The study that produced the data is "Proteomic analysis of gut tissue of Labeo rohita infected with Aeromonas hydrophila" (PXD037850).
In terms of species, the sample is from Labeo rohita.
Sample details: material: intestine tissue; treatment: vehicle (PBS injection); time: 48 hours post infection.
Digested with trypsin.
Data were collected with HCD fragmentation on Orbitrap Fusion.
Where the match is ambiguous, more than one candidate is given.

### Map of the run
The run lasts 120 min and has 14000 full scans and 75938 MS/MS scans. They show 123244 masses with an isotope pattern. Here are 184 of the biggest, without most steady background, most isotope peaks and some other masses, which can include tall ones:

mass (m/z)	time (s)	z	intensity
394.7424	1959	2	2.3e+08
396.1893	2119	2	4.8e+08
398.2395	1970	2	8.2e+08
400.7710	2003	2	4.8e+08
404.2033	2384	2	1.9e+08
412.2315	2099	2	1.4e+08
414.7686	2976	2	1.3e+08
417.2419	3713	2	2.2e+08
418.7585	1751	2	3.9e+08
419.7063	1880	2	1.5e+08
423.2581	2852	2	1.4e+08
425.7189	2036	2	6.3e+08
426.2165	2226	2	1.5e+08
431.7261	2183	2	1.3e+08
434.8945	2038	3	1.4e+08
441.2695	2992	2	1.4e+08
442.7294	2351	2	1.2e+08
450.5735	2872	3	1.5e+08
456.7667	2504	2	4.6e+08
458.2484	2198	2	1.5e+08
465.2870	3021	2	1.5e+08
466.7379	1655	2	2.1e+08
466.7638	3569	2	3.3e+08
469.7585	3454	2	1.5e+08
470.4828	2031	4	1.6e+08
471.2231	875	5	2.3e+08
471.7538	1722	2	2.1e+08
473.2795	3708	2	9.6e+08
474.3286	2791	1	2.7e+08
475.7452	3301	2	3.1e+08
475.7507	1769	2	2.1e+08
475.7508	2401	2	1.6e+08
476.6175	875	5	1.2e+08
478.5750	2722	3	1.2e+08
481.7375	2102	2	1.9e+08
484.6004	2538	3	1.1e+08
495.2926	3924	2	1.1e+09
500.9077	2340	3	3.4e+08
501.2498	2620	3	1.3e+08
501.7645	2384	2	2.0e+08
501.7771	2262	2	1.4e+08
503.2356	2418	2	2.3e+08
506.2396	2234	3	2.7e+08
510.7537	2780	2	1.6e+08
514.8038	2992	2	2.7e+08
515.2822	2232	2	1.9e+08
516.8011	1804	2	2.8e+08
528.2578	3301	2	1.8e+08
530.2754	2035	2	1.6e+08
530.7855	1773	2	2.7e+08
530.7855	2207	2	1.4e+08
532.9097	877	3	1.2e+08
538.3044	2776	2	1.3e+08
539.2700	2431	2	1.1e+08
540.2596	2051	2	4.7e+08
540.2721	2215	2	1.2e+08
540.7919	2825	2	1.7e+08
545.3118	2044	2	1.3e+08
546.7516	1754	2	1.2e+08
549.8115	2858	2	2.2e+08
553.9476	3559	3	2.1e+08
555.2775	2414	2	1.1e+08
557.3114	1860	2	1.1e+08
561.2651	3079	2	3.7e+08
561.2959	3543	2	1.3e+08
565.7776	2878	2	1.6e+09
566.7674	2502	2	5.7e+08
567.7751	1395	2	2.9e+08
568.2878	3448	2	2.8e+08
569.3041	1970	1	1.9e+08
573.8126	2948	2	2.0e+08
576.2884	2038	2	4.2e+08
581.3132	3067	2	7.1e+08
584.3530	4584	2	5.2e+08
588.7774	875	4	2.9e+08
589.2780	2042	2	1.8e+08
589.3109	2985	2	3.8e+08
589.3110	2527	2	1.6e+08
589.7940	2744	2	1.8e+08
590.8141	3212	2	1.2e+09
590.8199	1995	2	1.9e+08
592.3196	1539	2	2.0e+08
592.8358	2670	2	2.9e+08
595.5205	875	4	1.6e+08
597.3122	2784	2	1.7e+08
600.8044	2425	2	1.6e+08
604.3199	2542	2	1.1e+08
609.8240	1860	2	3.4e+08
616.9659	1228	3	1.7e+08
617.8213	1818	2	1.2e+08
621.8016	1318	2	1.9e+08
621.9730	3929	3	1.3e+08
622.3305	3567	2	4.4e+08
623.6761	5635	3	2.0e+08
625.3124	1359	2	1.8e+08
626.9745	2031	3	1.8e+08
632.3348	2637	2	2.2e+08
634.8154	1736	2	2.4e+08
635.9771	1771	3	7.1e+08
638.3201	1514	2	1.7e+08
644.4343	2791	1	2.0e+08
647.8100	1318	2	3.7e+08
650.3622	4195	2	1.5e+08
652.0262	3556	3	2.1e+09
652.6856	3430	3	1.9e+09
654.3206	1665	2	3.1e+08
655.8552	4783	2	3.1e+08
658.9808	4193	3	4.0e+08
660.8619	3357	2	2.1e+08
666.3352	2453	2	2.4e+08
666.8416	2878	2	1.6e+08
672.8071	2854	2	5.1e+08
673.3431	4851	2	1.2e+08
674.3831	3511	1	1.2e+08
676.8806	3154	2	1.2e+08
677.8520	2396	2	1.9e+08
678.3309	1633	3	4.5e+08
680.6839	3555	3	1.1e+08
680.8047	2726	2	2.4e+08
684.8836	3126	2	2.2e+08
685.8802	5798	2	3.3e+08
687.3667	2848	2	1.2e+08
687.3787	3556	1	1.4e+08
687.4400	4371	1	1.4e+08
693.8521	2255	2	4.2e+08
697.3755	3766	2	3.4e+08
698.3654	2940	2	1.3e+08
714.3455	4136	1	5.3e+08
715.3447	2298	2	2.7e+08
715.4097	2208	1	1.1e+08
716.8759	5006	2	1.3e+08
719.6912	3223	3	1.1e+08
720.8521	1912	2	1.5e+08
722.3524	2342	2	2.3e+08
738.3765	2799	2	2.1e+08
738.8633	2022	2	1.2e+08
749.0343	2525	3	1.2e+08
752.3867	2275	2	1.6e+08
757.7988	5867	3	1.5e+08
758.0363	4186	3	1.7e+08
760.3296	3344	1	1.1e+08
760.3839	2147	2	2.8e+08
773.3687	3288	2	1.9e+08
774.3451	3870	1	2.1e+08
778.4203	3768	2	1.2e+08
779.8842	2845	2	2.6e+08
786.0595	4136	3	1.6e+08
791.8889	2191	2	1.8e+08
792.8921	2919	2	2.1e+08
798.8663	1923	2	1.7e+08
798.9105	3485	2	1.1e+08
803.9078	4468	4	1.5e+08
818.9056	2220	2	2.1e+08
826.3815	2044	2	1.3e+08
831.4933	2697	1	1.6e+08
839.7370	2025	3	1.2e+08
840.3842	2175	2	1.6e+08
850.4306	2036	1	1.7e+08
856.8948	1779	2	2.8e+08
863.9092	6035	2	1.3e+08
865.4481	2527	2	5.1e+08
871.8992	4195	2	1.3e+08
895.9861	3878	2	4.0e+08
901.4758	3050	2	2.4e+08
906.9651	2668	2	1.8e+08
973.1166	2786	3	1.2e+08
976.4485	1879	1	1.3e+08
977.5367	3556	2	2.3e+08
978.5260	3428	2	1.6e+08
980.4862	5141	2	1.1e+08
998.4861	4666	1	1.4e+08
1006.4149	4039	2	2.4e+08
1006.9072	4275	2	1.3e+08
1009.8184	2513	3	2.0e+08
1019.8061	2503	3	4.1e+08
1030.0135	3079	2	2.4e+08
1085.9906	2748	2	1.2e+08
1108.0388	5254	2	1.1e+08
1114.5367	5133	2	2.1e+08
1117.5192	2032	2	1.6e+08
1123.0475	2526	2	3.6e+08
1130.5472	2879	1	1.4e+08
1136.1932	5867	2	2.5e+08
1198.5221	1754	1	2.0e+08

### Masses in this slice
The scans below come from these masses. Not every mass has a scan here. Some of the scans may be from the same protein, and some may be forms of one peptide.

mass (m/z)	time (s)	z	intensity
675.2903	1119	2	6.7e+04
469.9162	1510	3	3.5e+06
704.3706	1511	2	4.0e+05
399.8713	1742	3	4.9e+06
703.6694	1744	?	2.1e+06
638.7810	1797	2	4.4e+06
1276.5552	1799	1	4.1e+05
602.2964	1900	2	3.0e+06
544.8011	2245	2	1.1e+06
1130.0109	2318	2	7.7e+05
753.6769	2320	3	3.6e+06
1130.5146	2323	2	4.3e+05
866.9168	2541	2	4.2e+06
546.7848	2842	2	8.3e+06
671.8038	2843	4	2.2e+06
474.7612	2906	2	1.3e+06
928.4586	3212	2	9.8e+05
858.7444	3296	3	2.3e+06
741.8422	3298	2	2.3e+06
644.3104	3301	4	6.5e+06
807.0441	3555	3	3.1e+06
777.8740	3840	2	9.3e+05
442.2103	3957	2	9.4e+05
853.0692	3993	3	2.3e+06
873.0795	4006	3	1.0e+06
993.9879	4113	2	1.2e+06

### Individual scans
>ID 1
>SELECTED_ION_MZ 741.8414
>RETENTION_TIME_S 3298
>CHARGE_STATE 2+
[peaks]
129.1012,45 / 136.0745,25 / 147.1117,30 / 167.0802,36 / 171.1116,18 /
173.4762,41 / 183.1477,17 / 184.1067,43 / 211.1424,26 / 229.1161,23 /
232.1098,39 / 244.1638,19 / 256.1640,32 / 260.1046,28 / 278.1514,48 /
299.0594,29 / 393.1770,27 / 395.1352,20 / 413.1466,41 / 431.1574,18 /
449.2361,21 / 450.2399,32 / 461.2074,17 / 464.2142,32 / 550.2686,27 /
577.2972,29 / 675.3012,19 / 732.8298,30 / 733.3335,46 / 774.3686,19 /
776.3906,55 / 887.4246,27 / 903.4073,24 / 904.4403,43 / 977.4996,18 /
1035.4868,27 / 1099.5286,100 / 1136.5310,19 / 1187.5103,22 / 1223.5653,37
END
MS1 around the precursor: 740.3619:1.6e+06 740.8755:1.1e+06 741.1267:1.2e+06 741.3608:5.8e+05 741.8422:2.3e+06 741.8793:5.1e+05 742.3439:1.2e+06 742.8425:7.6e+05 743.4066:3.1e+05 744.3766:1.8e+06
Putative IDs: {"QMSTMQAQLADMK": 0.99}
Source protein: Myosin-9 (ROHU_007239, A0A498MEV5)
Marked peaks:
  129.1012 y1-H2O
  147.1117 y1
  232.1098 a2
  260.1046 b2
  278.1514 y2
  393.1770 y3
  431.1574 b4-NH3
  464.2142 y4
  577.2972 y5
  732.8298 parent-H2O 2+
  733.3335 parent-H2O 2+ isotope
  776.3906 y7
  887.4246 y8-NH3
  904.4403 y8
  1035.4868 y9
  1136.5310 y10
  1187.5103 b11-H2O
  1223.5653 y11
Looks chimeric with: GVVEPVEVVDNGDR (2+), giving b3 256.1640, y4 461.2074, y6 675.3012, y7 774.3686, y8 903.4073, y10 1099.5286

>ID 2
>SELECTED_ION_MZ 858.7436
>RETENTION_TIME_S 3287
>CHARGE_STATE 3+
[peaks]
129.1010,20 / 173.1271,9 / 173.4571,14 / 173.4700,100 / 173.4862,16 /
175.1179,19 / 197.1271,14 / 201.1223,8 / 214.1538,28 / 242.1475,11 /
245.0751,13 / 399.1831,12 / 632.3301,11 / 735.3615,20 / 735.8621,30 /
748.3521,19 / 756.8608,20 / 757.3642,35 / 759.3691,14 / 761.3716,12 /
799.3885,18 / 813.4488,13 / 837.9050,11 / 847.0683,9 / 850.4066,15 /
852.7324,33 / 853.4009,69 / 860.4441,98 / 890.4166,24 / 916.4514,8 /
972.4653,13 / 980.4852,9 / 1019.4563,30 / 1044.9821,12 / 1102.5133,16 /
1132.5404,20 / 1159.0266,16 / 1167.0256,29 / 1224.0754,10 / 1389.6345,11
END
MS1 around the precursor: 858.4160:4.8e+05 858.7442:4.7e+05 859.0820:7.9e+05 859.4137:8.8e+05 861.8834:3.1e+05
Putative IDs: {"QLEDEQNSLKEQLEEEEEAKR": 0.99}
Source protein: Myosin-9 (ROHU_007239, A0A498MEV5)
Marked peaks:
  175.1179 y1
  214.1538 a2
  242.1475 b2
  632.3301 y5
  759.3691 y12 2+
  761.3716 y6
  852.7324 parent-H2O 3+
  890.4166 y7
  916.4514 y15 2+
  980.4852 y16 2+
  1019.4563 y8
  1102.5133 y18 2+
  1132.5404 y9
  1167.0256 y19 2+
  1389.6345 y11

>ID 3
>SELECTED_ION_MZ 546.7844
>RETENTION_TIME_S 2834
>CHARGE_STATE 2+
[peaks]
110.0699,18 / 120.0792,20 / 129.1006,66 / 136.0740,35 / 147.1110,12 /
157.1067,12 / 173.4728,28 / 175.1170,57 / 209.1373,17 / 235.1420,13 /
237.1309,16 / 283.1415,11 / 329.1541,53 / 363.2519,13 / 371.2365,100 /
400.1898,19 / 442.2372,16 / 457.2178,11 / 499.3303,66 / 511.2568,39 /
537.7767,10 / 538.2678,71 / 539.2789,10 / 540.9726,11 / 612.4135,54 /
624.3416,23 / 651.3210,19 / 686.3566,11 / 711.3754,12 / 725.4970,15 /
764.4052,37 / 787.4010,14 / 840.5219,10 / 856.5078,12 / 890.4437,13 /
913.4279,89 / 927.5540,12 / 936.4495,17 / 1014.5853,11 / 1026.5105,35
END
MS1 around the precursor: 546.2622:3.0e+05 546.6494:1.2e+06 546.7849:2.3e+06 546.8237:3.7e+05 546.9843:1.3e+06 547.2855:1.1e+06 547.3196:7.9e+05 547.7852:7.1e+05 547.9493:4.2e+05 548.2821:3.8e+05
Putative IDs: {"RGDLPFTMR": 0.99}
Source protein: Myosin-9 (ROHU_007239, A0A498MEV5)
Marked peaks:
  120.0792 Imm-F
  157.1067 y1-H2O
  175.1170 y1
  329.1541 b3
  442.2372 b4
  537.7767 parent-H2O 2+
  538.2678 parent-NH3 2+
  651.3210 y5
  686.3566 b6
  764.4052 y6
  787.4010 b7
  936.4495 y8

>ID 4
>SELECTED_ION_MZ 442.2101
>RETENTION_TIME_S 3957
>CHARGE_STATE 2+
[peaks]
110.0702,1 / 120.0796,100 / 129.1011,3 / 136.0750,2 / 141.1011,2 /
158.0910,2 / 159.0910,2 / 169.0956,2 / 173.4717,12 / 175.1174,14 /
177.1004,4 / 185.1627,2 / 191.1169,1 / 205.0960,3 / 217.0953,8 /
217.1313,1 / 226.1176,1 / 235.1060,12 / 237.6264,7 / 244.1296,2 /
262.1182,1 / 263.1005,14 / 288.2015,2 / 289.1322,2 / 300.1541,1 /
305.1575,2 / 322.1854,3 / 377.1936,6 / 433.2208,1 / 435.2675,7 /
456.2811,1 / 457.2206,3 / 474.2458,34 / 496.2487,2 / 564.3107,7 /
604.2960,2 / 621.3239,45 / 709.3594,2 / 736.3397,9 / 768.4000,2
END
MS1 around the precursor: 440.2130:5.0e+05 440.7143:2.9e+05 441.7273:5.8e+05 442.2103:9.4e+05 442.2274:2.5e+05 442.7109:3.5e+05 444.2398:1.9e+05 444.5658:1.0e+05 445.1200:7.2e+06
Putative IDs: {"FDFPAMR": 0.99}
Source protein: Lactoylglutathione lyase (H4Q32_009550, A0ABQ8M6A8)
Marked peaks:
  120.0796 Imm-F
  141.1011 PA-CO internal
  158.0910 y1-NH3
  169.0956 PA internal
  175.1174 y1
  235.1060 a2
  237.6264 y4 2+
  263.1005 b2
  289.1322 y2-NH3
  377.1936 y3
  457.2206 y4-NH3
  474.2458 y4
  736.3397 y6
Looks chimeric with: GGFGELFR (2+), giving b3 262.1182, y2 322.1854, y3 435.2675, y4 564.3107, y6 768.4000

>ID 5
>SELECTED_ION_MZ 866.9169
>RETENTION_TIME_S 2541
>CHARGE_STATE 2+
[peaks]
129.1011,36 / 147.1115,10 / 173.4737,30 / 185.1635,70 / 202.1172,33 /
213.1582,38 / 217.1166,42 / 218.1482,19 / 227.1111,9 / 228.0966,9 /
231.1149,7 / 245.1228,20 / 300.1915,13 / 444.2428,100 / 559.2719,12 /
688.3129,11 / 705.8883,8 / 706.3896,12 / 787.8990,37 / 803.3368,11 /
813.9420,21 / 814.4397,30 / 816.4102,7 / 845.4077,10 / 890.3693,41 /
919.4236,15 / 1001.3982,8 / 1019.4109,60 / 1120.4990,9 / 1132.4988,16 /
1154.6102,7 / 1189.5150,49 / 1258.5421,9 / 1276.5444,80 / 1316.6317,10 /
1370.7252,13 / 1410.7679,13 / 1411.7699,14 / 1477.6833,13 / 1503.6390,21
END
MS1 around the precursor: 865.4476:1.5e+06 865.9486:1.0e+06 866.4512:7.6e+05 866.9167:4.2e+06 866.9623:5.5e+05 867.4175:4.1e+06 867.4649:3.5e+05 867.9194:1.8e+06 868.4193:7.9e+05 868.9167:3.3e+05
Putative IDs: {"IVSRSGIESDEDPEAK picked at isotope +1": 0.90}
Source protein: Myosin-9 (ROHU_007239, A0A498MEV5)
Marked peaks:
  129.1011 y1-H2O
  147.1115 y1
  185.1635 a2
  213.1582 b2
  218.1482 y2
  300.1915 b3
  444.2428 y4
  559.2719 y5
  688.3129 y6
  803.3368 y7
  890.3693 y8
  1001.3982 y9-H2O
  1019.4109 y9
  1132.4988 y10
  1189.5150 y11
  1258.5421 y12-H2O
  1276.5444 y12

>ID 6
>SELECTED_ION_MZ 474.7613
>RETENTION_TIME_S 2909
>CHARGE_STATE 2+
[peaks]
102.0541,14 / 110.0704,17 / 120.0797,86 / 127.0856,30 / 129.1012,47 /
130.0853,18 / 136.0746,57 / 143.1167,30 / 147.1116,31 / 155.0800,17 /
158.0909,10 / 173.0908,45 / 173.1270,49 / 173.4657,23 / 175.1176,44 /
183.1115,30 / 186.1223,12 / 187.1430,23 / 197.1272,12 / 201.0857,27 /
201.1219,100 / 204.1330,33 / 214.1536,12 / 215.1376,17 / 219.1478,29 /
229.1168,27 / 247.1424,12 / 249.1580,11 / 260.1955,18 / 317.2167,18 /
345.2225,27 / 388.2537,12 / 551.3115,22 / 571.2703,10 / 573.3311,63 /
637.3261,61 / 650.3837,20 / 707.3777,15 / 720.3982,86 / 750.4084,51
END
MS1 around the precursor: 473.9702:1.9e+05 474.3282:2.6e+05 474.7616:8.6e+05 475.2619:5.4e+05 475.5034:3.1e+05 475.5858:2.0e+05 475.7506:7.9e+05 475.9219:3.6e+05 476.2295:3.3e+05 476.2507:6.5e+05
Putative IDs: {"EVFVEAVR": 0.60}
Source protein: Rho-related GTP-binding protein RhoG (H4Q32_030305, A0ABQ8M3Z4), if the peptide is right
Marked peaks:
  102.0541 a1
  120.0797 Imm-F
  158.0909 y1-NH3
  175.1176 y1
  201.1219 a2
  229.1168 b2
  345.2225 y3
  573.3311 y5
  720.3982 y6

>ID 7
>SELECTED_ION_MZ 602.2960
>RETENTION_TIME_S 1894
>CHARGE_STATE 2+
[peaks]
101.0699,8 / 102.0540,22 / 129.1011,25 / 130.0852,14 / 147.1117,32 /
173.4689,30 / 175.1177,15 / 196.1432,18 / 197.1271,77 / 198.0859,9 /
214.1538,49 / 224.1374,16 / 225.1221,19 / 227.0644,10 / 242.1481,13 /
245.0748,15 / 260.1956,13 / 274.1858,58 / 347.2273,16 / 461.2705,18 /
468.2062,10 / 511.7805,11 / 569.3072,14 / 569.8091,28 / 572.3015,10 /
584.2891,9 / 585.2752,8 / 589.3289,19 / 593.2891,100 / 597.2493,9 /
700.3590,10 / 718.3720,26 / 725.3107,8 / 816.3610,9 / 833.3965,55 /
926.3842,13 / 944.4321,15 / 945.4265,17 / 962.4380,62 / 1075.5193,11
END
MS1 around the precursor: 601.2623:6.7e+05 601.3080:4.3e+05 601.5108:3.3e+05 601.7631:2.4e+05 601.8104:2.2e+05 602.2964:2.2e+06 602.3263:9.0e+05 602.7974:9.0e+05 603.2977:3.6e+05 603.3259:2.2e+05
Putative IDs: {"QLEDEQNSLK": 0.99}
Source protein: Myosin-9 (ROHU_007239, A0A498MEV5)
Marked peaks:
  101.0699 a1
  102.0540 Imm-E
  129.1011 y1-H2O
  130.0852 y1-NH3
  147.1117 y1
  214.1538 a2
  224.1374 b2-H2O
  225.1221 b2-NH3
  227.0644 ED-H2O internal
  242.1481 b2
  245.0748 ED internal
  260.1956 y2
  347.2273 y3
  461.2705 y4
  468.2062 b4-H2O
  572.3015 y5-NH3
  589.3289 y5
  593.2891 parent-H2O 2+
  597.2493 b5-H2O
  700.3590 y6-H2O
  718.3720 y6
  725.3107 b6-H2O
  816.3610 y7-NH3
  833.3965 y7
  926.3842 b8-H2O
  944.4321 y8-H2O
  962.4380 y8
  1075.5193 y9

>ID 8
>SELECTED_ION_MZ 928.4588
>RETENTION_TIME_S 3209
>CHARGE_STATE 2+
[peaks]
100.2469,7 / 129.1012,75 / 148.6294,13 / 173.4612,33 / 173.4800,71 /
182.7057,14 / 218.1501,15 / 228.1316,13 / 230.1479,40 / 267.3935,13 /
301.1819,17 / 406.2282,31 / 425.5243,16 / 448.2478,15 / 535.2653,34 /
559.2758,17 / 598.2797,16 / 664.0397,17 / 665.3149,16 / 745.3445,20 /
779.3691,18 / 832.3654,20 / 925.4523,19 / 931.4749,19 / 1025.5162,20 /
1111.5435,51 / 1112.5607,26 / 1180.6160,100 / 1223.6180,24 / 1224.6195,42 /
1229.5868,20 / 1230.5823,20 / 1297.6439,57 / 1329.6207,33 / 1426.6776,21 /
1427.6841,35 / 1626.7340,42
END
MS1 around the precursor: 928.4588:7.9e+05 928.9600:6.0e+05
Putative IDs: {"TKAEEWSVQYVETSAK": 0.99}
Source protein: a variant or close relative of small monomeric GTPase (ROHU_007185, A0A498MK55)
Marked peaks:
  129.1012 y1-H2O
  218.1501 y2
  230.1479 b2
  301.1819 b3
  406.2282 y4
  535.2653 y5
  559.2758 b5
  745.3445 b6
  832.3654 b7
  925.4523 y8
  1111.5435 y10
  1297.6439 y11
  1426.6776 y12
  1427.6841 y12 isotope
  1626.7340 y14

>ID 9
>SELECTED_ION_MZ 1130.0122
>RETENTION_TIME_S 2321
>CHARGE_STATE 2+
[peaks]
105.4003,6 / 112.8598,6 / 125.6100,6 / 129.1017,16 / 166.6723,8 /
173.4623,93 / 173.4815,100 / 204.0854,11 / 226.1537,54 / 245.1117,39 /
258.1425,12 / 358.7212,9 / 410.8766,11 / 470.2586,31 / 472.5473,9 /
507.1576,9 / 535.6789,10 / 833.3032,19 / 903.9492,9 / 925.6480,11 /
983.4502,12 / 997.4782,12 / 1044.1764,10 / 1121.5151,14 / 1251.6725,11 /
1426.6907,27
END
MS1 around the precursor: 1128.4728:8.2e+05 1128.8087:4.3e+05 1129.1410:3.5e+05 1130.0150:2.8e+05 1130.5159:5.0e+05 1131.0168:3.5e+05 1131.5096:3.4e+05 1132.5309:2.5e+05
Putative IDs: {"SGIESDEDPEAKTETAEPKPE": 0.60}
Source protein: Myosin-9 (ROHU_007239, A0A498MEV5), if the peptide is right
Marked peaks:
  245.1117 y2
  258.1425 b3
  470.2586 y4
  833.3032 b8
  983.4502 y9-H2O
  1426.6907 y13

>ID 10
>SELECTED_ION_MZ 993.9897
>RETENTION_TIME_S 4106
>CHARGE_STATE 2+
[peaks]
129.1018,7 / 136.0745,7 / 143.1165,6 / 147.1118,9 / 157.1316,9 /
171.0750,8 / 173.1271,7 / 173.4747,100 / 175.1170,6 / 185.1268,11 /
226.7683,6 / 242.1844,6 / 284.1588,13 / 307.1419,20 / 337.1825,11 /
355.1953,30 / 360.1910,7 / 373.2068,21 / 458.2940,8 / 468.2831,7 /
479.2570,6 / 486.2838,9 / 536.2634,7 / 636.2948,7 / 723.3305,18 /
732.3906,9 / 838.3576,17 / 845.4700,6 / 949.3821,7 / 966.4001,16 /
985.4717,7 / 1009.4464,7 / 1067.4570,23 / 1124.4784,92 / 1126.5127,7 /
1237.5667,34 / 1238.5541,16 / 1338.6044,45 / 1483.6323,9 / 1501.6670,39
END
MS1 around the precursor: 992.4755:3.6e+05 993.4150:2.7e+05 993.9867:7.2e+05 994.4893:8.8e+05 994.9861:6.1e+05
Putative IDs: {"IASTLYTLGTQDSTDLC[Carbamidomethyl]K": 0.99}
Source protein: Sorting nexin-6 (ROHU_025864, A0A498MDJ5)
Marked peaks:
  129.1018 y1-H2O
  136.0745 Imm-Y
  147.1118 y1
  157.1316 a2
  185.1268 b2
  307.1419 y2
  355.1953 b4-H2O
  373.2068 b4
  458.2940 a5
  468.2831 b5-H2O
  486.2838 b5
  636.2948 y5
  723.3305 y6
  732.3906 b7-H2O
  838.3576 y7
  845.4700 b8-H2O
  949.3821 y8-NH3
  966.4001 y8
  985.4717 parent-NH3 2+
  1067.4570 y9
  1124.4784 y10
  1237.5667 y11
  1338.6044 y12
  1483.6323 y13-H2O
  1501.6670 y13

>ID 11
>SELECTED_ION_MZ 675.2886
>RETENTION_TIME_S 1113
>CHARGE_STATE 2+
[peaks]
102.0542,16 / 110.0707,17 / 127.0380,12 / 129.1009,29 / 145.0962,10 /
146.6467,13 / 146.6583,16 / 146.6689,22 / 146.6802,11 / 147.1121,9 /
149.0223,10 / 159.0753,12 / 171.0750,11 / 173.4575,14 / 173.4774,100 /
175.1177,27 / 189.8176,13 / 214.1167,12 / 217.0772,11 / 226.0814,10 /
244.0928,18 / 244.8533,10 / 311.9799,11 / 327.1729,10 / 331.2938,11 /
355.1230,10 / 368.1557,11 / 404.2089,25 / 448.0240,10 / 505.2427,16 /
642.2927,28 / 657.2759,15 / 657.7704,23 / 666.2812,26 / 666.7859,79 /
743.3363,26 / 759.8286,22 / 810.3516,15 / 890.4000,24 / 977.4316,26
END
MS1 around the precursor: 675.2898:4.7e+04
Putative IDs: {"ENESFTHNTDR": 0.99}
Source protein: Palladin isoform X4 (ROHU_027557, A0A498MDT9)
Marked peaks:
  102.0542 a1
  110.0707 Imm-H
  175.1177 y1
  226.0814 b2-H2O
  244.0928 b2
  355.1230 b3-H2O
  505.2427 y4
  642.2927 y5
  666.2812 parent-H2O 2+
  666.7859 parent-NH3 2+
  743.3363 y6
  890.4000 y7
  977.4316 y8

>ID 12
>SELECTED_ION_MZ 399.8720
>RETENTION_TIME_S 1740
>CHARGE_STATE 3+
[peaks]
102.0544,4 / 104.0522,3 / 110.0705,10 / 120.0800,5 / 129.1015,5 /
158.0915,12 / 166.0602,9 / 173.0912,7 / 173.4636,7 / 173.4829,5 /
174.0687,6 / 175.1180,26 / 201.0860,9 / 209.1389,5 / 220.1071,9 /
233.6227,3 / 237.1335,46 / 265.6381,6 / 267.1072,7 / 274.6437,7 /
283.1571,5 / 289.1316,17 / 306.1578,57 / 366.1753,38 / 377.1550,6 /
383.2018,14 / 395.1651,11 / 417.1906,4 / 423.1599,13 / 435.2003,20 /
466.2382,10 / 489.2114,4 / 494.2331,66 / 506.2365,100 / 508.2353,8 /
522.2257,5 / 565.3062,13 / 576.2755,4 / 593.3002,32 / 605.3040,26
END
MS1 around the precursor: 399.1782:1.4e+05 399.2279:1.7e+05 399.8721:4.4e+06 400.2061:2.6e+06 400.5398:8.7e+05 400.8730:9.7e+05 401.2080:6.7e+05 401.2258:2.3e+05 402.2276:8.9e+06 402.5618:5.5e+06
Putative IDs: {"VHEQVVAEMR": 0.99}
Source protein: Myosin-9 (ROHU_007239, A0A498MEV5)
Marked peaks:
  102.0544 Imm-E
  104.0522 Imm-M
  110.0705 Imm-H
  158.0915 y1-NH3
  173.0912 AE-CO internal
  175.1180 y1
  201.0860 AE internal
  209.1389 a2
  237.1335 b2
  267.1072 HE internal
  289.1316 y2-NH3
  306.1578 y2
  366.1753 b3
  377.1550 HEQ-H2O internal
  395.1651 HEQ internal
  417.1906 y3-H2O
  435.2003 y3
  466.2382 a4
  489.2114 y4-NH3
  494.2331 b4
  506.2365 y4
  565.3062 a5
  576.2755 b5-NH3
  593.3002 b5
  605.3040 y5

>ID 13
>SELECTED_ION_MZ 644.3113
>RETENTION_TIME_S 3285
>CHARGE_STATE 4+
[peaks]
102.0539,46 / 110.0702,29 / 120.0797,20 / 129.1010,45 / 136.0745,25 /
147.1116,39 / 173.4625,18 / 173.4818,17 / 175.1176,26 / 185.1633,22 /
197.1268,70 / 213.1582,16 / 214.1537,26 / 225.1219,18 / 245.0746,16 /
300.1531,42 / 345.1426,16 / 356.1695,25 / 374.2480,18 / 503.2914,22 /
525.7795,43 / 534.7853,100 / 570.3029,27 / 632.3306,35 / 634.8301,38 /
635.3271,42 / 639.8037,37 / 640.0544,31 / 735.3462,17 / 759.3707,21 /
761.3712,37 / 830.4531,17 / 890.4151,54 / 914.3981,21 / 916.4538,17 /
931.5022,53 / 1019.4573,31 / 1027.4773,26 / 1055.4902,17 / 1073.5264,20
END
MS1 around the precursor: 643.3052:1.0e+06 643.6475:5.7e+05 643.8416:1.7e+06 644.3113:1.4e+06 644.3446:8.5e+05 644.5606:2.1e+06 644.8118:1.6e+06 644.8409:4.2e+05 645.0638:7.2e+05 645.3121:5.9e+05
The same neutral mass as scan 2, in a different charge state and at about the same time. Recurring here: that scan's y1, y5, y6, y7, y8, y12 2+ and y15 2+.
Putative IDs: {"QLEDEQNSLKEQLEEEEEAKR": 0.99}
Source protein: Myosin-9 (ROHU_007239, A0A498MEV5)
Marked peaks:
  102.0539 Imm-E
  175.1176 y1
  214.1537 a2
  225.1219 b2-NH3
  374.2480 y3
  503.2914 y4
  632.3306 y5
  639.8037 parent-H2O 4+
  640.0544 parent-NH3 4+
  735.3462 y18 3+
  759.3707 y12 2+
  761.3712 y6
  890.4151 y7
  916.4538 y15 2+
  1019.4573 y8
Looks chimeric with: FAHTNVEDLLK (2+), giving y1 147.1116, b3 356.1695, y7 830.4531, b8 914.3981, y8 931.5022, b9 1027.4773

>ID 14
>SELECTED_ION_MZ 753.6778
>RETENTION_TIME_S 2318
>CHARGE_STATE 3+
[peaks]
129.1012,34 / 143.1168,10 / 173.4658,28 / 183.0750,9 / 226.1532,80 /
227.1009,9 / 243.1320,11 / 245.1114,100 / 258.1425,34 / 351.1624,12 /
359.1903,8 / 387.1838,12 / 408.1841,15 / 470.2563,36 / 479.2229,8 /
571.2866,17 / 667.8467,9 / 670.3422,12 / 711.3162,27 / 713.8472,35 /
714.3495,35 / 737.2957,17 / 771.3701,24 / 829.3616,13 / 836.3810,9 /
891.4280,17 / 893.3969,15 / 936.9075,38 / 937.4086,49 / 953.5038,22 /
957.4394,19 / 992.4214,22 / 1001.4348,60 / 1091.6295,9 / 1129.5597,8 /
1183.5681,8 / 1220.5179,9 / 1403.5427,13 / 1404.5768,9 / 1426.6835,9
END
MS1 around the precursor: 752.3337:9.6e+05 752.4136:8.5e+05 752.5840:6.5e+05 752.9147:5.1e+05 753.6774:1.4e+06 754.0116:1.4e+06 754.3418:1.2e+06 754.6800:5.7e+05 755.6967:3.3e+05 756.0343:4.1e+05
Putative IDs: {"SGIESDEDPEAKTETAEPKPE": 0.90}
Source protein: Myosin-9 (ROHU_007239, A0A498MEV5)
Marked peaks:
  226.1532 PK internal
  227.1009 y2-H2O
  243.1320 IE internal
  245.1114 y2
  258.1425 b3
  359.1903 a4
  387.1838 b4
  470.2563 y4
  670.3422 y6
  713.8472 y13 2+
  714.3495 y13 2+ isotope
  771.3701 y14 2+
  893.3969 y16 2+
  936.9075 y17 2+
  937.4086 y17 2+ isotope
  992.4214 y18-H2O 2+
  1001.4348 y18 2+
  1129.5597 y10
  1183.5681 y11-NH3
  1426.6835 y13

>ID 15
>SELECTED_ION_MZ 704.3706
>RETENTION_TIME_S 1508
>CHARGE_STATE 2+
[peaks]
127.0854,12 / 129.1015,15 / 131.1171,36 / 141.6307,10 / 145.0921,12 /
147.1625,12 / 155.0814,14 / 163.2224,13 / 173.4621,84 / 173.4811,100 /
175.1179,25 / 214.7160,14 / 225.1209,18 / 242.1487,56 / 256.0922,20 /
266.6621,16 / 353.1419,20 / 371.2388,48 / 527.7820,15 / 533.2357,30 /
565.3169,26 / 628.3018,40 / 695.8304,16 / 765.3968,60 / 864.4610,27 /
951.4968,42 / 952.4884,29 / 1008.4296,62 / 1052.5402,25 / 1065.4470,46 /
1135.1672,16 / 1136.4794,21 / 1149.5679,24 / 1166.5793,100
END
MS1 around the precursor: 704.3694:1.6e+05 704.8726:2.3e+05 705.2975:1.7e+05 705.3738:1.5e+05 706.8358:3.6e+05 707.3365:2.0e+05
Putative IDs: {"LQNTSVAEGHPVR": 0.99}
Source protein: Palladin isoform X4 (ROHU_027557, A0A498MDT9)
Marked peaks:
  175.1179 y1
  225.1209 b2-NH3
  242.1487 b2
  371.2388 y3
  565.3169 y5
  765.3968 y7
  864.4610 y8
  951.4968 y9
  1052.5402 y10
  1149.5679 y11-NH3
  1166.5793 y11

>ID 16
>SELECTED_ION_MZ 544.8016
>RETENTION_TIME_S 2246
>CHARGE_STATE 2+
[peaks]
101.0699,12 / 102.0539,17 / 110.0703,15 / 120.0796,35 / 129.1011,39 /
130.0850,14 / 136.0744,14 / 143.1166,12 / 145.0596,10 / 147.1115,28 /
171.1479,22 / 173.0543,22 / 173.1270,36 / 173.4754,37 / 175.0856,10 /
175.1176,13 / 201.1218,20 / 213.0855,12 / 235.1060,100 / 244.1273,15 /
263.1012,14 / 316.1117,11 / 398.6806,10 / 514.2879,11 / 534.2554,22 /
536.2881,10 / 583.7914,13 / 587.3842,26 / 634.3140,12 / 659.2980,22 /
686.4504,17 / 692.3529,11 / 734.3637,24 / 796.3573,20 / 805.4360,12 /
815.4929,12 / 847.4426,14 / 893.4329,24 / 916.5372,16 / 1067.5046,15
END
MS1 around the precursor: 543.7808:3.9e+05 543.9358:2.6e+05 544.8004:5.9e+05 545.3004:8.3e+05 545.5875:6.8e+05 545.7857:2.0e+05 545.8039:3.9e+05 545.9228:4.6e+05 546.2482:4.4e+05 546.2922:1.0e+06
Putative IDs: {"[Carbamyl]-ETEVAQLKK": 0.85}
Source protein: Myosin-9 (ROHU_007239, A0A498MEV5)
Marked peaks:
  101.0699 Imm-Q
  102.0539 Imm-E
  129.1011 y1-H2O
  130.0850 y1-NH3
  145.0596 a1
  147.1115 y1
  173.0543 b1
  536.2881 parent-NH3 2+
  587.3842 y5
  686.4504 y6
  815.4929 y7
  916.5372 y8

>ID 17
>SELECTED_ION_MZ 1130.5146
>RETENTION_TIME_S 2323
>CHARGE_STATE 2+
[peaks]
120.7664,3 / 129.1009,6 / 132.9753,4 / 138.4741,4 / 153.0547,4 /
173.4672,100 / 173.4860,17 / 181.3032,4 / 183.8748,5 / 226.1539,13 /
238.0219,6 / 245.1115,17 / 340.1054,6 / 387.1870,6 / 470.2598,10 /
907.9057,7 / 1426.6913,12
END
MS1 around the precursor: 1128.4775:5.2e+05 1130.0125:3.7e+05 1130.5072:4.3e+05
Putative IDs: {"SGIESDEDPEAKTETAEPKPE picked at isotope +1": 0.60}
Source protein: Myosin-9 (ROHU_007239, A0A498MEV5), if the peptide is right
Marked peaks:
  245.1115 y2
  387.1870 b4
  470.2598 y4
  1426.6913 y13

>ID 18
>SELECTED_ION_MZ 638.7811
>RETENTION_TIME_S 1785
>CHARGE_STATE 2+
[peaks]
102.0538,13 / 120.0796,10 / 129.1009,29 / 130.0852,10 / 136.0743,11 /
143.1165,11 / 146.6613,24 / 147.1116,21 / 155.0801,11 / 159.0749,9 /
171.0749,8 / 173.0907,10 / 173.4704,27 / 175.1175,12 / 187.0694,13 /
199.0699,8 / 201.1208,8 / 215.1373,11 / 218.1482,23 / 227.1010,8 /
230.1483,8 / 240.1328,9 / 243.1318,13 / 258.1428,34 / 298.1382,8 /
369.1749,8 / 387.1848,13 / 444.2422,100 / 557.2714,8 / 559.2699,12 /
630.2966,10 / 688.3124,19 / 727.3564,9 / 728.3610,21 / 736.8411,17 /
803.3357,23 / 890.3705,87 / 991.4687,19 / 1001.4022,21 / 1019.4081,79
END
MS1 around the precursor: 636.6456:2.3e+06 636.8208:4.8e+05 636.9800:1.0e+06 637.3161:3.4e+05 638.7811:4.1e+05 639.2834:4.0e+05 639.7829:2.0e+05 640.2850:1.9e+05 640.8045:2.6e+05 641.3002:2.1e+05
Putative IDs: {"SGIESDEDPEAK": 0.99}
Source protein: Myosin-9 (ROHU_007239, A0A498MEV5)
Marked peaks:
  102.0538 Imm-E
  129.1009 y1-H2O
  130.0852 y1-NH3
  147.1116 y1
  201.1208 y2-NH3
  215.1373 IE-CO internal
  218.1482 y2
  227.1010 PE internal
  230.1483 a3
  240.1328 b3-H2O
  243.1318 IE internal
  258.1428 b3
  298.1382 PEA internal
  369.1749 b4-H2O
  387.1848 b4
  444.2422 y4
  559.2699 y5
  688.3124 y6
  803.3357 y7
  890.3705 y8
  1001.4022 y9-H2O
  1019.4081 y9

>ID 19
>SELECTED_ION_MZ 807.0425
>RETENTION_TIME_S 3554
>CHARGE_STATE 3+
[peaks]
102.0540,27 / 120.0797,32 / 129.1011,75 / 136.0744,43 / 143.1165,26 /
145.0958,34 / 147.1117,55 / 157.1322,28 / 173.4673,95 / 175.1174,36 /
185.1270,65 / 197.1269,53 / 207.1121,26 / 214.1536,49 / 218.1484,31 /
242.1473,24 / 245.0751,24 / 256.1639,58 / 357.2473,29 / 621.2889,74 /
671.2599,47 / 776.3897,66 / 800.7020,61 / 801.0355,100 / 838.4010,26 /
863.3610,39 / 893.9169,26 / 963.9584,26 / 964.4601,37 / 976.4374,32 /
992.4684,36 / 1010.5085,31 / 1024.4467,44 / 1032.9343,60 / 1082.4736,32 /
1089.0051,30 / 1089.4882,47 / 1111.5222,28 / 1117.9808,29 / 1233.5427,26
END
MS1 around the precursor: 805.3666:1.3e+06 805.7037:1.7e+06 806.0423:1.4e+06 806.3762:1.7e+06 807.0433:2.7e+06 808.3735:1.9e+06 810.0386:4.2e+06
Putative IDs: {"QLEDEQNSLKEQLEEEEEAK picked at isotope +1": 0.85}
Source protein: Myosin-9 (ROHU_007239, A0A498MEV5)
Marked peaks:
  102.0540 Imm-E
  129.1011 y1-H2O
  147.1117 y1
  214.1536 a2
  218.1484 y2
  242.1473 b2
  800.7020 parent-H2O 3+
  801.0355 parent-NH3 3+
  838.4010 y14 2+
  863.3610 y7
  893.9169 y15-NH3 2+
  976.4374 y8
  1024.4467 y17 2+
  1233.5427 y10

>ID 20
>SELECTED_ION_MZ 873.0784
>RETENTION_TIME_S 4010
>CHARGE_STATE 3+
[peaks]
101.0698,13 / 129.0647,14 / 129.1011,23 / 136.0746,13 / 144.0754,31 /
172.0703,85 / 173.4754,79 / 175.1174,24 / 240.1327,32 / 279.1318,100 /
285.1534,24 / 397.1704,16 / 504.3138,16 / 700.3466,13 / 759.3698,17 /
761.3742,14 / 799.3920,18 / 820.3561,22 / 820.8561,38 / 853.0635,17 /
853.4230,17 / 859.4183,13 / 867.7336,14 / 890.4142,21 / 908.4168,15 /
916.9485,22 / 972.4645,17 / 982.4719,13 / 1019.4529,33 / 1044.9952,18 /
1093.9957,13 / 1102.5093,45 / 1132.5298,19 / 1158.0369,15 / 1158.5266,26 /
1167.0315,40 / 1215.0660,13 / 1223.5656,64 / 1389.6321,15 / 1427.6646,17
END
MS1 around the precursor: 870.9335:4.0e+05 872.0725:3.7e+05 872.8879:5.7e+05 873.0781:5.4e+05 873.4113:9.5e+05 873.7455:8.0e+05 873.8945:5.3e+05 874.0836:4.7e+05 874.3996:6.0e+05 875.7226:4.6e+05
Against scan 13, the neutral mass is about 43.00 Da heavier. Shared peaks include scan 13's y1, y6, y7, y8 and y12 2+.
Putative IDs: {"[Carbamyl]-QLEDEQNSLKEQLEEEEEAKR": 0.85}
Source protein: Myosin-9 (ROHU_007239, A0A498MEV5)
Marked peaks:
  101.0698 Imm-Q
  144.0754 a1
  172.0703 b1
  175.1174 y1
  285.1534 b2
  397.1704 b3-NH3
  759.3698 y12 2+
  761.3742 y6
  859.4183 y14 2+
  890.4142 y7
  1019.4529 y8
  1044.9952 y17 2+
  1093.9957 y18-NH3 2+
  1102.5093 y18 2+
  1132.5298 y9
  1158.5266 y19-NH3 2+
  1167.0315 y19 2+
  1215.0660 y20-NH3 2+
  1223.5656 y20 2+
  1389.6321 y11

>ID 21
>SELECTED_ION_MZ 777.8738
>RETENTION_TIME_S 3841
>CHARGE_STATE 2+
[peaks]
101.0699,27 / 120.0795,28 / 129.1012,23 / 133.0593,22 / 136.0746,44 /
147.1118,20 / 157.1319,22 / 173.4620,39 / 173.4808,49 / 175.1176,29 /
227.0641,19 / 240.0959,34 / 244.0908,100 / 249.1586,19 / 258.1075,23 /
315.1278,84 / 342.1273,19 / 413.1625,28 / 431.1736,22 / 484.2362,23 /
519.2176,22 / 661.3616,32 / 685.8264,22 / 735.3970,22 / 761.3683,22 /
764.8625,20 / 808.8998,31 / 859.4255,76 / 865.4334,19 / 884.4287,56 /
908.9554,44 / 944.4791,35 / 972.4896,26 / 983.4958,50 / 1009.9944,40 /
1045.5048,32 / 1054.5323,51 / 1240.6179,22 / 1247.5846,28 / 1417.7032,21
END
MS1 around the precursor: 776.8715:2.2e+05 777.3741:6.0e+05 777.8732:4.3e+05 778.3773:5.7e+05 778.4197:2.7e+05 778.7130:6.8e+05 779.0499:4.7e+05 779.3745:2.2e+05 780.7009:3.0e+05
Putative IDs: {"ADQWAVSYVETSAK": 0.90}
Source protein: a variant or close relative of small monomeric GTPase (ROHU_007185, A0A498MK55)
Marked peaks:
  101.0699 Imm-Q
  129.1012 y1-H2O
  136.0746 Imm-Y
  147.1118 y1
  315.1278 b3
  884.4287 y8
  983.4958 y9
  1054.5323 y10
  1240.6179 y11

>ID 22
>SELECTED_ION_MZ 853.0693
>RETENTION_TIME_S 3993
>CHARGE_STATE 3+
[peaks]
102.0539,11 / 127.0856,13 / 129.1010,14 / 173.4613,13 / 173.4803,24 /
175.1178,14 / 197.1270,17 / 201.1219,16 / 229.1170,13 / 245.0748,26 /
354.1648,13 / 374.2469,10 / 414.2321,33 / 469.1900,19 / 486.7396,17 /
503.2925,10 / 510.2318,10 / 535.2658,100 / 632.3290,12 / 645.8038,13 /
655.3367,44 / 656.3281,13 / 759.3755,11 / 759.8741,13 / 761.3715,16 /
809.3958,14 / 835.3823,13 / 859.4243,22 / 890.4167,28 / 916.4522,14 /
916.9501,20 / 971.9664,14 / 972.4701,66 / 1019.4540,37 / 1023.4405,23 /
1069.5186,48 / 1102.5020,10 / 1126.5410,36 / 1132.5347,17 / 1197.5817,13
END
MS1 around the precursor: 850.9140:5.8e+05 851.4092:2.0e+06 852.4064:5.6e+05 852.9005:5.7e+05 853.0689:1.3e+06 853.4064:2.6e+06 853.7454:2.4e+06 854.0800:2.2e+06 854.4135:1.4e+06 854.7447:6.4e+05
Compared with scan 2, this peptide measures about 17.02 Da lighter. The peaks in common include that scan's y5, y6, y7, y8, y9, y12 2+, y15 2+ and y18 2+.
Putative IDs: {"[Gln->pyro-Glu]-QLEDEQNSLKEQLEEEEEAKR": 0.99}
Source protein: Myosin-9 (ROHU_007239, A0A498MEV5)
Marked peaks:
  102.0539 Imm-E
  175.1178 y1
  197.1270 a2
  354.1648 b3
  374.2469 y3
  469.1900 b4
  503.2925 y4
  510.2318 y8 2+
  632.3290 y5
  759.3755 y12 2+
  759.8741 y12 2+ isotope
  761.3715 y6
  859.4243 y14 2+
  890.4167 y7
  916.4522 y15 2+
  916.9501 y15 2+ isotope
  971.9664 y16-NH3 2+
  1019.4540 y8
  1023.4405 b9-NH3
  1102.5020 y18 2+
  1132.5347 y9

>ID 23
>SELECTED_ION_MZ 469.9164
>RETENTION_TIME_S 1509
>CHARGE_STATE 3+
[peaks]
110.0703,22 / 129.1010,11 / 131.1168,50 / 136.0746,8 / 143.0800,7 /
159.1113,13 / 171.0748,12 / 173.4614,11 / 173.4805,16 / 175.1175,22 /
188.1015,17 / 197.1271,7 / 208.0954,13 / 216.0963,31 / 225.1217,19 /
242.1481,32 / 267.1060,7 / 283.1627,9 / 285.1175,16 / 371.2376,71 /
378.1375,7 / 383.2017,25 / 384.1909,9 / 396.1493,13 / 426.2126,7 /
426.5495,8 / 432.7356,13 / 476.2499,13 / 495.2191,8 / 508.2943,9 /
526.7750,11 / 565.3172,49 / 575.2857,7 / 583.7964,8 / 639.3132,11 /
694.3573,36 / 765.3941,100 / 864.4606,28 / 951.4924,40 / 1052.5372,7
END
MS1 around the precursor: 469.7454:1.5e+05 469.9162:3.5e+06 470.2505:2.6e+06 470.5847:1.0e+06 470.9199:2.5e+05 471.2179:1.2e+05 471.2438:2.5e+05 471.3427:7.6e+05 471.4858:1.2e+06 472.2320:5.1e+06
The same neutral mass as scan 15, at another charge and at about the same time. Shared peaks include that scan's b2, y1, y3, y5, y7, y8, y9 and y10.
Putative IDs: {"LQNTSVAEGHPVR": 0.99}
Source protein: Palladin isoform X4 (ROHU_027557, A0A498MDT9)
Marked peaks:
  110.0703 Imm-H
  175.1175 y1
  188.1015 NT-CO internal
  197.1271 PV internal
  216.0963 NT internal
  225.1217 b2-NH3
  242.1481 b2
  283.1627 y5 2+
  371.2376 y3
  383.2017 y7 2+
  432.7356 y8 2+
  476.2499 y9 2+
  508.2943 y4
  526.7750 y10 2+
  565.3172 y5
  575.2857 y11-NH3 2+
  583.7964 y11 2+
  639.3132 y12-NH3 2+
  694.3573 y6
  765.3941 y7
  864.4606 y8
  951.4924 y9
  1052.5372 y10

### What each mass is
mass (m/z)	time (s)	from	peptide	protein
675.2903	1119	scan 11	ENESFTHNTDR	Palladin isoform X4 (A0A498MDT9)
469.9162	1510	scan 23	LQNTSVAEGHPVR	Palladin isoform X4 (A0A498MDT9)
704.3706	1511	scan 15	LQNTSVAEGHPVR	Palladin isoform X4 (A0A498MDT9)
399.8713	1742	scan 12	VHEQVVAEMR	Myosin-9 (A0A498MEV5)
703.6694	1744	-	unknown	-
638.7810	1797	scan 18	SGIESDEDPEAK	Myosin-9 (A0A498MEV5)
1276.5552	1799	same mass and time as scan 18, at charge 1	SGIESDEDPEAK	Myosin-9 (A0A498MEV5)
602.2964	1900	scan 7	QLEDEQNSLK	Myosin-9 (A0A498MEV5)
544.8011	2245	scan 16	[Carbamyl]-ETEVAQLKK	Myosin-9 (A0A498MEV5)
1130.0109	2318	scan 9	SGIESDEDPEAKTETAEPKPE (uncertain)	Myosin-9 (A0A498MEV5), if the peptide is right
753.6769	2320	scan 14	SGIESDEDPEAKTETAEPKPE	Myosin-9 (A0A498MEV5)
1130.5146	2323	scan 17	SGIESDEDPEAKTETAEPKPE picked at isotope +1 (uncertain)	Myosin-9 (A0A498MEV5), if the peptide is right
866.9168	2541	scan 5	IVSRSGIESDEDPEAK picked at isotope +1	Myosin-9 (A0A498MEV5)
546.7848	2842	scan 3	RGDLPFTMR	Myosin-9 (A0A498MEV5)
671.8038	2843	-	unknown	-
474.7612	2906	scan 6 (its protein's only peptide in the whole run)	EVFVEAVR (uncertain)	Rho-related GTP-binding protein RhoG (A0ABQ8M3Z4), if the peptide is right (rests on one peptide)
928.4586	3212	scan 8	TKAEEWSVQYVETSAK	a variant or close relative of small monomeric GTPase (A0A498MK55)
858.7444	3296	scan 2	QLEDEQNSLKEQLEEEEEAKR	Myosin-9 (A0A498MEV5)
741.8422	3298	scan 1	QMSTMQAQLADMK	Myosin-9 (A0A498MEV5)
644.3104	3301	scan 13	QLEDEQNSLKEQLEEEEEAKR	Myosin-9 (A0A498MEV5)
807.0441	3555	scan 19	QLEDEQNSLKEQLEEEEEAK picked at isotope +1	Myosin-9 (A0A498MEV5)
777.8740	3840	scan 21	ADQWAVSYVETSAK	a variant or close relative of small monomeric GTPase (A0A498MK55)
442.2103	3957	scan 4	FDFPAMR	Lactoylglutathione lyase (A0ABQ8M6A8)
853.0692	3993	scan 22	[Gln->pyro-Glu]-QLEDEQNSLKEQLEEEEEAKR	Myosin-9 (A0A498MEV5)
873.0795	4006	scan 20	[Carbamyl]-QLEDEQNSLKEQLEEEEEAKR	Myosin-9 (A0A498MEV5)
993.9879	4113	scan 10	IASTLYTLGTQDSTDLC[Carbamidomethyl]K	Sorting nexin-6 (A0A498MDJ5)

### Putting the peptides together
- Scans 1, 2, 3, 5, 7, 12, 13, 14, 16, 18, 19, 20 and 22: 10 peptides of Myosin-9 (ROHU_007239, A0A498MEV5). These scans cover residues 690-698, 706-715, 836-856, 861-873, 1426-1434 and 1436-1460 of its 1460 residues. Scans 9 and 17 may belong here too.
- Scans 8 and 21: 2 peptides of small monomeric GTPase (ROHU_007185, A0A498MK55) or of its close relatives.
- Scans 11, 15 and 23: 2 peptides of Palladin isoform X4 (ROHU_027557, A0A498MDT9). These scans cover residues 11-23 and 41-51 of its 150 residues.